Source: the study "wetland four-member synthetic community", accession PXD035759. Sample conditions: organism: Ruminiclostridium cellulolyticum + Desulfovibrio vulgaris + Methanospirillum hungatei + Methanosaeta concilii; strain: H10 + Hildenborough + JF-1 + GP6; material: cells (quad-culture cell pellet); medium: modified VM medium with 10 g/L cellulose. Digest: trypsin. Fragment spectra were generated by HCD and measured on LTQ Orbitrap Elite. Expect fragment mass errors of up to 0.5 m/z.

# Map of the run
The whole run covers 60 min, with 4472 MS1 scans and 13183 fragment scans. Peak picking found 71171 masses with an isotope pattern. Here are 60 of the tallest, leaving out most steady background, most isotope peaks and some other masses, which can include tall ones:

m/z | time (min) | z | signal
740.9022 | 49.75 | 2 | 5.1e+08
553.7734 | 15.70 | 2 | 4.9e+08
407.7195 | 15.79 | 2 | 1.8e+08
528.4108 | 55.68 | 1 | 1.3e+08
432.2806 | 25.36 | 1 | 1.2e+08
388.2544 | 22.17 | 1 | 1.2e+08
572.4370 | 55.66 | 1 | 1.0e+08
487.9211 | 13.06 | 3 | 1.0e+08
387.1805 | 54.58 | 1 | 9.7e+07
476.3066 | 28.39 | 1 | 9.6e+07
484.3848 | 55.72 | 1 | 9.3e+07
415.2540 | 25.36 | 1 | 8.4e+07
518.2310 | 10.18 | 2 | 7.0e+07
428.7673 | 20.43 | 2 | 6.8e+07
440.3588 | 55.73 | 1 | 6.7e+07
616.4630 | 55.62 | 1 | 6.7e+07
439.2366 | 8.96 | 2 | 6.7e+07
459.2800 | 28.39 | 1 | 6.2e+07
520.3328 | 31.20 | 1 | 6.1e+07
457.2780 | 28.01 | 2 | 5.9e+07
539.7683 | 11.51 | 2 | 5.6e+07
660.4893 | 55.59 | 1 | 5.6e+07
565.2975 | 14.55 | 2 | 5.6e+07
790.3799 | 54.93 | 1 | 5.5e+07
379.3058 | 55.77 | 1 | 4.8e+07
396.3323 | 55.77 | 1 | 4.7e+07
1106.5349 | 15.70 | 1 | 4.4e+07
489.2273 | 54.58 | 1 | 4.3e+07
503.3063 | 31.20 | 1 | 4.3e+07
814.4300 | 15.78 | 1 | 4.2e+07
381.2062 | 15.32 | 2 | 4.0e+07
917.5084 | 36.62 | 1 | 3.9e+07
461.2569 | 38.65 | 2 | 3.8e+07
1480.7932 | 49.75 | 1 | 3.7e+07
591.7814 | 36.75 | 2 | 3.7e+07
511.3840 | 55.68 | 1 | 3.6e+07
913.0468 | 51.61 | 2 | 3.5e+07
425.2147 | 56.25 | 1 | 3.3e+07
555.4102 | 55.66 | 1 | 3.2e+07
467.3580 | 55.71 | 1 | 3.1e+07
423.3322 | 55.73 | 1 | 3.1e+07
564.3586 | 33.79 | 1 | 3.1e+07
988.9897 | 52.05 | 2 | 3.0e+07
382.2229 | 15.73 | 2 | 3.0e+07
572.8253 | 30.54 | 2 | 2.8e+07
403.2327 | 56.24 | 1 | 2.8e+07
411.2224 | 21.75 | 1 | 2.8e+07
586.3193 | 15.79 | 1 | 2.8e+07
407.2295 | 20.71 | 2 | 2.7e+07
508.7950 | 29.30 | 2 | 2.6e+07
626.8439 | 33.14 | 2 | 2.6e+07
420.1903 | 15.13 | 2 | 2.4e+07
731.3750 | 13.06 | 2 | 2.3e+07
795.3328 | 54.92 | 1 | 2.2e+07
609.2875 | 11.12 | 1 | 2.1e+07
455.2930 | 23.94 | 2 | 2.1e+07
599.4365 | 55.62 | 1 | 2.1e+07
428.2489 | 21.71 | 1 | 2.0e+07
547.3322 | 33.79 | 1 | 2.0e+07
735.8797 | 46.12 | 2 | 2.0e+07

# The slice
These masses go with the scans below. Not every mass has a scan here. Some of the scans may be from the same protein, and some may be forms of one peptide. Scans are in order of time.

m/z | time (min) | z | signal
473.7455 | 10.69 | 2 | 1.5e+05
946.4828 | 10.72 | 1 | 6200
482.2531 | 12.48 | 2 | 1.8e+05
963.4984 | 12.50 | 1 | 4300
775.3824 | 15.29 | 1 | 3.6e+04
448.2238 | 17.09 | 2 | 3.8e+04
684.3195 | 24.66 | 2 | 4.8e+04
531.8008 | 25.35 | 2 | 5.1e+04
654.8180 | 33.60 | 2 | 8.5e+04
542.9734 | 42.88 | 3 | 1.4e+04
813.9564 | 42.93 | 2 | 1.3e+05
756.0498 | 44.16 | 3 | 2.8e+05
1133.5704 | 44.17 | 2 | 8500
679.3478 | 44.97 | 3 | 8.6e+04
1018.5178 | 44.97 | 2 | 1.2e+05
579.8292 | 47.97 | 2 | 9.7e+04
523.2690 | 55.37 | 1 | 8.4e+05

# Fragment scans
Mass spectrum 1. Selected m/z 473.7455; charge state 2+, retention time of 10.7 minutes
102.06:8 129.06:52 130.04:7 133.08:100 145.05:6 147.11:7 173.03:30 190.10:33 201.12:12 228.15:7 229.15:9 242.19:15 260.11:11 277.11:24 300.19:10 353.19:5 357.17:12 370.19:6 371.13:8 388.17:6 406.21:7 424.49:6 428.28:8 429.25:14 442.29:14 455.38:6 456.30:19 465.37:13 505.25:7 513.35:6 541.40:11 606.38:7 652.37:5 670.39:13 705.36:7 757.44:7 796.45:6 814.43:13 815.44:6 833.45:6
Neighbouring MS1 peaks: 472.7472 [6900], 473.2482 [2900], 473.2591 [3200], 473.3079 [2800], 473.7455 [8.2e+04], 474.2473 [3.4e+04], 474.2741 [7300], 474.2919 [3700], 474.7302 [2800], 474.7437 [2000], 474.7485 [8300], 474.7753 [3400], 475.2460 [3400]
Potential peptides:
1) LKAEVESGN, probability 99%
Protein: SurA domain protein (Ccel_2445, B8I609)
Ion assignments: 133.08 (y1 +N), 190.10 (y2 +G), 277.11 (y3 +S), 406.21 (y4 +E), 505.25 (y5 +V), 705.36 (y7 +AE), 833.45 (y8 +K), 242.19 (b2 +LK), 442.29 (b4 +AE), 541.40 (b5 +V), 670.39 (b6 +E), 757.44 (b7 +S), 814.43 (b8 +G), 173.03 (y2-NH3), 260.11 (y3-NH3), 388.17 (y4-H2O), 652.37 (b6-H2O), 796.45 (b8-H2O), 513.35 (a5)

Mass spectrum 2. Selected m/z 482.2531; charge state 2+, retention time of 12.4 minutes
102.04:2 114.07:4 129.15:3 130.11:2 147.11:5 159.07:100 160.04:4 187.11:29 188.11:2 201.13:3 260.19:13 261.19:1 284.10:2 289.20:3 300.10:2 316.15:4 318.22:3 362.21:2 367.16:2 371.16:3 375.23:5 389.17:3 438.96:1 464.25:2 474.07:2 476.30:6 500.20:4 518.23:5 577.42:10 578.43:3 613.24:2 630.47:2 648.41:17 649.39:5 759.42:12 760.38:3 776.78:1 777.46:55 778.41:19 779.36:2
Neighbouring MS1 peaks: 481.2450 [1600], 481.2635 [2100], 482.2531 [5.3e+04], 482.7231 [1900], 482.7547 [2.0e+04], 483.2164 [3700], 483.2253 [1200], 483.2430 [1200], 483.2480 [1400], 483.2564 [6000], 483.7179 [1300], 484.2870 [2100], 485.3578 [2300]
Potential peptides:
1) SVEATTDIK, probability 99%
Protein: DUF2935 domain-containing protein (Ccel_2504, B8I667)
Ion assignments: 147.11 (y1 +K), 260.19 (y2 +I), 375.23 (y3 +D), 476.30 (y4 +T), 577.42 (y5 +T), 289.20 (y5 2+), 648.41 (y6 +A), 777.46 (y7 +E), 389.17 (y7 2+), 187.11 (b2 +SV), 316.15 (b3 +E), 129.15 (y1-H2O), 759.42 (y7-H2O), 159.07 (a2), 578.43 (y5 isotope), 649.39 (y6 isotope), 778.41 (y7 isotope)

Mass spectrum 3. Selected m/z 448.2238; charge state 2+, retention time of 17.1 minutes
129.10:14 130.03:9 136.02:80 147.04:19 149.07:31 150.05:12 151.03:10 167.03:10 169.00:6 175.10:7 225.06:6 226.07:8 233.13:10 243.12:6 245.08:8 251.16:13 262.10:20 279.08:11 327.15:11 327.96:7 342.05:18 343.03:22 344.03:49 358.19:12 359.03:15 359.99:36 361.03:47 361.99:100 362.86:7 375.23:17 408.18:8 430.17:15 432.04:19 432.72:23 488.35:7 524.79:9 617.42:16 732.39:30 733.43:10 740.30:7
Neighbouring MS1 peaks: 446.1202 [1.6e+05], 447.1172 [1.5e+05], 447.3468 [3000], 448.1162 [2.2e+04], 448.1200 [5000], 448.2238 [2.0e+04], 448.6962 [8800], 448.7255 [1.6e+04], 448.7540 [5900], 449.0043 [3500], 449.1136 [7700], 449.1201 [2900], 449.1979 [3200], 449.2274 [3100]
Potential peptides:
1) YDEIIDK, probability 99%
Protein: Hexokinase (Ccel_3221, B8I0V5)
Ion assignments: 147.04 (y1 +K), 262.10 (y2 +D), 375.23 (y3 +I), 488.35 (y4 +I), 617.42 (y5 +E), 732.39 (y6 +D), 279.08 (b2 +YD), 408.18 (b3 +E), 129.10 (y1-H2O), 245.08 (y2-NH3), 358.19 (y3-NH3), 251.16 (a2), 733.43 (y6 isotope)

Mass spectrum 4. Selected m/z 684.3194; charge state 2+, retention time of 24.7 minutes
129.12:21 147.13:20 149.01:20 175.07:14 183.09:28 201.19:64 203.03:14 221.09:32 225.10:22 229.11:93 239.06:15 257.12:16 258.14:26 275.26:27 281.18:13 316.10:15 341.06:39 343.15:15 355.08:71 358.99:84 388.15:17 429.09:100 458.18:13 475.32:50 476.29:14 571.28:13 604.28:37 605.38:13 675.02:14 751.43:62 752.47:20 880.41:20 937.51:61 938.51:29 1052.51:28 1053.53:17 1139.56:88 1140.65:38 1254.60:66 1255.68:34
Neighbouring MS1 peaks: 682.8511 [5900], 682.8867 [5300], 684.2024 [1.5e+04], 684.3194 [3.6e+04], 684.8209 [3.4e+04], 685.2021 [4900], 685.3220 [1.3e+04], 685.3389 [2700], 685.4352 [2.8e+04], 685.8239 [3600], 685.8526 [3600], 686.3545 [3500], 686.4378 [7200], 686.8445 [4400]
Potential peptides:
1) IDSDGEFESIQK, probability 99%
Protein: Negative regulator of genetic competence (Ccel_2566, B8I6Q2)
Ion assignments: 147.13 (y1 +K), 275.26 (y2 +Q), 388.15 (y3 +I), 475.32 (y4 +S), 604.28 (y5 +E), 751.43 (y6 +F), 880.41 (y7 +E), 937.51 (y8 +G), 1052.51 (y9 +D), 1139.56 (y10 +S), 1254.60 (y11 +D), 229.11 (b2 +ID), 316.10 (b3 +S), 129.12 (y1-H2O), 257.12 (y2-H2O), 258.14 (y2-NH3), 201.19 (a2), 476.29 (y4 isotope), 605.38 (y5 isotope), 752.47 (y6 isotope), 938.51 (y8 isotope), 1053.53 (y9 isotope), 1140.65 (y10 isotope), 1255.68 (y11 isotope)

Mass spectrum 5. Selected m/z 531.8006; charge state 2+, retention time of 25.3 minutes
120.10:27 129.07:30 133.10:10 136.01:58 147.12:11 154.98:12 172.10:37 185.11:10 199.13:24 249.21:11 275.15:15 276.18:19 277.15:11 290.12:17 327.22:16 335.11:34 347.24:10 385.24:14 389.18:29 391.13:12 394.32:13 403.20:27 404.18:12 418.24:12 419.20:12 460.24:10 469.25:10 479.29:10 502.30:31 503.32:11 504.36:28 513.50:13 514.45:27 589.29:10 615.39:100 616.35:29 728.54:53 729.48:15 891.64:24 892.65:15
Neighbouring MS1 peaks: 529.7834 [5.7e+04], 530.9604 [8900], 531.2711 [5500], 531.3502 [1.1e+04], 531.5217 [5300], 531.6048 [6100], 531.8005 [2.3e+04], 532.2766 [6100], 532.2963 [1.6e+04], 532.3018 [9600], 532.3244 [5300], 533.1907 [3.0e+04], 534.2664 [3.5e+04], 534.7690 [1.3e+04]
Potential peptides:
1) GNYILINGAK, probability 99%
Protein: Periplasmic sugar-binding protein (Ccel_0054, B8I3W5)
Ion assignments: 147.12 (y1 +K), 275.15 (y3 +GA), 389.18 (y4 +N), 502.30 (y5 +I), 615.39 (y6 +L), 728.54 (y7 +I), 891.64 (y8 +Y), 172.10 (b2 +GN), 335.11 (b3 +Y), 129.07 (y1-H2O), 154.98 (b2-NH3), 136.01 (Imm-Y), 616.35 (y6 isotope), 729.48 (y7 isotope), 892.65 (y8 isotope)

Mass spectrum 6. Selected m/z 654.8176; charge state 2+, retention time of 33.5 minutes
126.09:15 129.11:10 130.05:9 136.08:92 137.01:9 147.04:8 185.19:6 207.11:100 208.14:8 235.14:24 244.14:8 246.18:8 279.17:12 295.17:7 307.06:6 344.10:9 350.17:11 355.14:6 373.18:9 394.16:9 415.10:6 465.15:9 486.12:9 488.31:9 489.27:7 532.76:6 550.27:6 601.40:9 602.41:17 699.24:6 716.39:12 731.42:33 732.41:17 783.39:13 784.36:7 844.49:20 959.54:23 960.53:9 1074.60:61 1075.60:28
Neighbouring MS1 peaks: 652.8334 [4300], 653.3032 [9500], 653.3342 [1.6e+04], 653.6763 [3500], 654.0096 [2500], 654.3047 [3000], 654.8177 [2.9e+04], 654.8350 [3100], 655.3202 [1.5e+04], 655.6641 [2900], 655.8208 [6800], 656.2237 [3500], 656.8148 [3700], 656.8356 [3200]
Potential peptides:
1) AYDDIENEIVK, probability 99%
Protein: Sulfatase (Ccel_3207, B8I0U1)
Ion assignments: 147.04 (y1 +K), 246.18 (y2 +V), 488.31 (y4 +EI), 602.41 (y5 +N), 731.42 (y6 +E), 844.49 (y7 +I), 959.54 (y8 +D), 1074.60 (y9 +D), 235.14 (b2 +AY), 350.17 (b3 +D), 465.15 (b4 +D), 129.11 (y1-H2O), 207.11 (a2), 550.27 (a5), 136.08 (Imm-Y), 732.41 (y6 isotope), 960.53 (y8 isotope), 1075.60 (y9 isotope)

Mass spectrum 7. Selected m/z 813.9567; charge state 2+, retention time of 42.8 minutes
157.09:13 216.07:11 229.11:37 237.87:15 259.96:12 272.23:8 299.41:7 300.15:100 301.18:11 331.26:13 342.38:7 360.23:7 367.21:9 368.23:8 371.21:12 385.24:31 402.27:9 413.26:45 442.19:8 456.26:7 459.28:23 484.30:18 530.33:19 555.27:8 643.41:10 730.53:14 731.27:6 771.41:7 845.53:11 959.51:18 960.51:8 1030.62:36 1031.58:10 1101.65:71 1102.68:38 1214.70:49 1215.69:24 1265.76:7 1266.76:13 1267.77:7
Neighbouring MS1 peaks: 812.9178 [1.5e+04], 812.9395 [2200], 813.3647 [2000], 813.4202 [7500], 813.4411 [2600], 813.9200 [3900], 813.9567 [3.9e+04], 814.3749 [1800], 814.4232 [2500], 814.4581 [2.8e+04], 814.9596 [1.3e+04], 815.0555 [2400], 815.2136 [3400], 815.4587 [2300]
Potential peptides:
1) IDAIIAANDSLAGAAIK, probability 99%
Protein: Periplasmic sugar-binding protein (Ccel_0054, B8I3W5)
Ion assignments: 331.26 (y3 +AIK), 402.27 (y4 +A), 459.28 (y5 +G), 530.33 (y6 +A), 643.41 (y7 +L), 730.53 (y8 +S), 845.53 (y9 +D), 959.51 (y10 +N), 1030.62 (y11 +A), 1101.65 (y12 +A), 1214.70 (y13 +I), 229.11 (b2 +ID), 300.15 (b3 +A), 413.26 (b4 +I), 442.19 (y5-NH3), 272.23 (a3), 385.24 (a4 or y4-NH3), 960.51 (y10 isotope), 1031.58 (y11 isotope), 1102.68 (y12 isotope), 1215.69 (y13 isotope)

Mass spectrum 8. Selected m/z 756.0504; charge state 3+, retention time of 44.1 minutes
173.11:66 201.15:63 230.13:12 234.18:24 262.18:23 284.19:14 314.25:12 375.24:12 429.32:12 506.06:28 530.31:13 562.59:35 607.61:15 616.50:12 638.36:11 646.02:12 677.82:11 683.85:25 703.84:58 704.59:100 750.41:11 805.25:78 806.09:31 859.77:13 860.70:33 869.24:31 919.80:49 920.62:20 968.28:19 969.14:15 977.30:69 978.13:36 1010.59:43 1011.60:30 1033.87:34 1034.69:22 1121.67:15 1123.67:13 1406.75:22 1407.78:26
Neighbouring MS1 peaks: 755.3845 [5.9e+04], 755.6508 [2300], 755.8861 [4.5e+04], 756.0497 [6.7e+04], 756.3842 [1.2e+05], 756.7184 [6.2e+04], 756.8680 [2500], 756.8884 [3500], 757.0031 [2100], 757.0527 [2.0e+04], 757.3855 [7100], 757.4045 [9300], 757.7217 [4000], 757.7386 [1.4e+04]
Potential peptides:
1) SLLDTQTTPADIPFKGGSFDR, probability 99%
Protein: Sulfatase (Ccel_3207, B8I0U1)
Ion assignments: 638.36 (y6), 1010.59 (y9 +PFK), 1123.67 (y10 +I), 562.59 (y10 2+), 1406.75 (y13 +PAD), 703.84 (y13 2+), 805.25 (y15 2+ +TT), 869.24 (y16 2+ +Q), 919.80 (y17 2+ +T), 977.30 (y18 2+ +D), 1033.87 (y19 2+ +L), 201.15 (b2 +SL), 314.25 (b3 +L), 429.32 (b4 +D), 530.31 (b5 +T), 677.82 (b13 2+), 968.28 (y18-H2O 2+), 173.11 (a2), 506.06 (y9 2+ or b10-H2O 2+), 860.70 (b8 or y16-NH3 2+), 750.41 (precursor-H2O 3+), 1011.60 (y9 isotope)

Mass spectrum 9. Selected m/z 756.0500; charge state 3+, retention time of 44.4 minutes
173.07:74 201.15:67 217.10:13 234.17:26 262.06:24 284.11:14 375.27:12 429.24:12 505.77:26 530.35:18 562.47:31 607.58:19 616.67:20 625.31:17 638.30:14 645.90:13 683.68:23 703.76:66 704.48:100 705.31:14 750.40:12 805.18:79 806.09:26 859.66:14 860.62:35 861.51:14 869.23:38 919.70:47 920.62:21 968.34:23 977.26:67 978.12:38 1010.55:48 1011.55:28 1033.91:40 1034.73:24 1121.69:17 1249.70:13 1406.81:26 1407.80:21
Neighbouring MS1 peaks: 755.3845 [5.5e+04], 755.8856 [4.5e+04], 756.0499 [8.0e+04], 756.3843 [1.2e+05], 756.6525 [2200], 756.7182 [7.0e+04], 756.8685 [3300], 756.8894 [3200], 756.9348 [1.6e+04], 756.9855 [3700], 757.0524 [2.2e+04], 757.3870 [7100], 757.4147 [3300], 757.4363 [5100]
Same precursor as scan 8 and at about the same time. The peaks in common include scan 8's y10 2+, y13, y13 2+, y15 2+, y16 2+, y17 2+, y18 2+ and y19 2+.
Potential peptides:
1) SLLDTQTTPADIPFKGGSFDR, probability 90%
Protein: Sulfatase (Ccel_3207, B8I0U1)
Ion assignments: 638.30 (y6), 1010.55 (y9 +PFK), 562.47 (y10 2+ +I), 1406.81 (y13 +PAD), 703.76 (y13 2+), 805.18 (y15 2+ +TT), 869.23 (y16 2+ +Q), 919.70 (y17 2+ +T), 977.26 (y18 2+ +D), 1033.91 (y19 2+ +L), 201.15 (b2 +SL), 429.24 (b4 +LD), 530.35 (b5 +T), 860.62 (b8 +QTT), 173.07 (a2), 505.77 (y9 2+ or b10-H2O 2+), 750.40 (precursor-H2O 3+), 861.51 (b8 isotope), 1011.55 (y9 isotope), 1407.80 (y13 isotope)

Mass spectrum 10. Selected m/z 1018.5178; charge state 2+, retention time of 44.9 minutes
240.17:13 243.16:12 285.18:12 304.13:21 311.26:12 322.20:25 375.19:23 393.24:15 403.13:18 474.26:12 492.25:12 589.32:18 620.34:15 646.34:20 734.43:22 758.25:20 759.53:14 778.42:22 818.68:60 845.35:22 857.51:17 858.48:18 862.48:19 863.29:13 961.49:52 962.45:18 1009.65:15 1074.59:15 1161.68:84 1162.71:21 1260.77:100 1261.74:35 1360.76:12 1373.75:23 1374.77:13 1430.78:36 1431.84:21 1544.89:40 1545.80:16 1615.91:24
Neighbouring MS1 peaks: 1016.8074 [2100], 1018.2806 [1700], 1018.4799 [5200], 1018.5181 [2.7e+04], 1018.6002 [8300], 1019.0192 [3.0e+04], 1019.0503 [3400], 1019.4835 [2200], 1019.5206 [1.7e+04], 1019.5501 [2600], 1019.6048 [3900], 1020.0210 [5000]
Potential peptides:
1) YGTVANGIVSIVQNNTEEK, probability 99%
Protein: Sulfatase (Ccel_3207, B8I0U1)
Ion assignments: 620.34 (y5), 734.43 (y6 +N), 862.48 (y7 +Q), 961.49 (y8 +V), 1074.59 (y9 +I), 1161.68 (y10 +S), 1260.77 (y11 +V), 1373.75 (y12 +I), 1430.78 (y13 +G), 1544.89 (y14 +N), 1615.91 (y15 +A), 322.20 (b3 +YGT), 492.25 (b5 +VA), 845.35 (y7-NH3), 304.13 (b3-H2O), 403.13 (b4-H2O), 474.26 (b5-H2O), 589.32 (b6-NH3), 646.34 (b7-NH3), 759.53 (b8-NH3), 857.51 (b9-H2O), 858.48 (b9-NH3), 393.24 (a4), 1009.65 (precursor-H2O 2+), 863.29 (y7 isotope), 962.45 (y8 isotope), 1162.71 (y10 isotope), 1261.74 (y11 isotope), 1374.77 (y12 isotope), 1431.84 (y13 isotope), 1545.80 (y14 isotope)

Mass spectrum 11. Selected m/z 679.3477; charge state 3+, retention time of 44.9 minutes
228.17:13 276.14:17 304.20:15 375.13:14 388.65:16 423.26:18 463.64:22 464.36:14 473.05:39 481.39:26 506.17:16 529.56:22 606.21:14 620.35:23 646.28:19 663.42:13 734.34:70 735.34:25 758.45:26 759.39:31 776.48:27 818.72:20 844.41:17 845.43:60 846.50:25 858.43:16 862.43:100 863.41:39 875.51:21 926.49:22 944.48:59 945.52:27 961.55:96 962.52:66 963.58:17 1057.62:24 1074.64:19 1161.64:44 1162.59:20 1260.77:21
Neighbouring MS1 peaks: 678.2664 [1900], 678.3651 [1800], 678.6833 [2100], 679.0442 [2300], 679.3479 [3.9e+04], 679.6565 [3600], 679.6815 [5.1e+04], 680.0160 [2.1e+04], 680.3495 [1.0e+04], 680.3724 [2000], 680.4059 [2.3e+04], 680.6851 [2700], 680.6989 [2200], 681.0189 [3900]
Same neutral mass as scan 10, in a different charge state and at about the same time. Recurring here: that scan's y5, y6, y7, y8, y9, y10 and y11.
Potential peptides:
1) YGTVANGIVSIVQNNTEEK, probability 99%
Protein: Sulfatase (Ccel_3207, B8I0U1)
Ion assignments: 276.14 (y2 +EK), 506.17 (y4 +TE), 620.35 (y5 +N), 734.34 (y6 +N), 862.43 (y7 +Q), 961.55 (y8 +V), 481.39 (y8 2+), 1074.64 (y9 +I), 1161.64 (y10 +S), 1260.77 (y11 +V), 606.21 (b6), 663.42 (b7 +G), 776.48 (b8 +I), 875.51 (b9 +V), 844.41 (y7-H2O), 845.43 (y7-NH3), 304.20 (b3-H2O), 646.28 (b7-NH3), 758.45 (b8-H2O), 759.39 (b8-NH3), 473.05 (b10-H2O 2+), 529.56 (b11-H2O 2+ or y9-NH3 2+), 858.43 (y16 2+ or b9-NH3), 944.48 (y8-NH3 or b10-H2O), 1057.62 (b11-H2O or y9-NH3), 735.34 (y6 isotope), 846.50 (y7-NH3 isotope), 863.41 (y7 isotope), 1162.59 (y10 isotope)

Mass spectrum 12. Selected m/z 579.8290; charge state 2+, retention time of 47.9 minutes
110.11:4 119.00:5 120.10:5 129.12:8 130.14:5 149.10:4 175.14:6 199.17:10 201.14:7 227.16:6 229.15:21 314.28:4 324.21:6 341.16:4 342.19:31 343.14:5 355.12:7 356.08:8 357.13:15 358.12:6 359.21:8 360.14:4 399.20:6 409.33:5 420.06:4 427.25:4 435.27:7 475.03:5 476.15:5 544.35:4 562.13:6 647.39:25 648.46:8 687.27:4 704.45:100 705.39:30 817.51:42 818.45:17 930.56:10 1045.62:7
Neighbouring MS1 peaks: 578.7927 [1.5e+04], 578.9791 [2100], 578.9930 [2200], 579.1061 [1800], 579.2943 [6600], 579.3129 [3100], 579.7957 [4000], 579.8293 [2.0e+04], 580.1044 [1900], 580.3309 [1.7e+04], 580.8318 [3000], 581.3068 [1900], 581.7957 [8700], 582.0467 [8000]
Potential peptides:
1) LDIIGPDFIR, probability 99%
Protein: Uncharacterized protein (Ccel_1512, B8I238)
Ion assignments: 175.14 (y1 +R), 435.27 (y3 +FI), 647.39 (y5 +PD), 704.45 (y6 +G), 817.51 (y7 +I), 409.33 (y7 2+), 930.56 (y8 +I), 1045.62 (y9 +D), 229.15 (b2 +LD), 342.19 (b3 +I), 201.14 (a2), 314.28 (a3), 427.25 (a4), 120.10 (Imm-F), 648.46 (y5 isotope), 705.39 (y6 isotope), 818.45 (y7 isotope)

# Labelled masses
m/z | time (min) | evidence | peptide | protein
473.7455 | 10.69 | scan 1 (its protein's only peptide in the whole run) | LKAEVESGN | SurA domain protein (B8I609) (rests on one peptide)
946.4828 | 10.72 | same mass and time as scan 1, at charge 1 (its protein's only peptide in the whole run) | LKAEVESGN | SurA domain protein (B8I609) (rests on one peptide)
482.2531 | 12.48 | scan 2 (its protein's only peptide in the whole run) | SVEATTDIK | DUF2935 domain-containing protein (B8I667) (rests on one peptide)
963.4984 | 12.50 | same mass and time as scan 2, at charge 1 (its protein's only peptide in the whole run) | SVEATTDIK | DUF2935 domain-containing protein (B8I667) (rests on one peptide)
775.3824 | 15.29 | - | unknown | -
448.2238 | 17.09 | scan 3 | YDEIIDK | Hexokinase (B8I0V5)
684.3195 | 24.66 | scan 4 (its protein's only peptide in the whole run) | IDSDGEFESIQK | Negative regulator of genetic competence (B8I6Q2) (rests on one peptide)
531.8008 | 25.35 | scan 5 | GNYILINGAK | Periplasmic sugar-binding protein (B8I3W5)
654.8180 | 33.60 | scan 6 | AYDDIENEIVK | Sulfatase (B8I0U1)
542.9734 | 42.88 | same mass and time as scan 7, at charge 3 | IDAIIAANDSLAGAAIK | Periplasmic sugar-binding protein (B8I3W5)
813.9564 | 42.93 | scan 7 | IDAIIAANDSLAGAAIK | Periplasmic sugar-binding protein (B8I3W5)
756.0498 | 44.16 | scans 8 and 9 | SLLDTQTTPADIPFKGGSFDR | Sulfatase (B8I0U1)
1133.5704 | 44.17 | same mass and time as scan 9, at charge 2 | SLLDTQTTPADIPFKGGSFDR | Sulfatase (B8I0U1)
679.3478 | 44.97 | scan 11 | YGTVANGIVSIVQNNTEEK | Sulfatase (B8I0U1)
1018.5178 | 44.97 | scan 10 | YGTVANGIVSIVQNNTEEK | Sulfatase (B8I0U1)
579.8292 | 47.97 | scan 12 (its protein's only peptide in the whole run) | LDIIGPDFIR | Uncharacterized protein (B8I238) (rests on one peptide)
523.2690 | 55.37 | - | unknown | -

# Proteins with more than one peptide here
- Scans 5 and 7: 2 peptides of Periplasmic sugar-binding protein (Ccel_0054, B8I3W5). These scans cover residues 157-166 and 221-237 of its 352 residues.
- Scans 6, 8, 9, 10 and 11: 3 peptides of Sulfatase (Ccel_3207, B8I0U1). These scans cover residues 205-223, 426-436 and 539-559 of its 595 residues.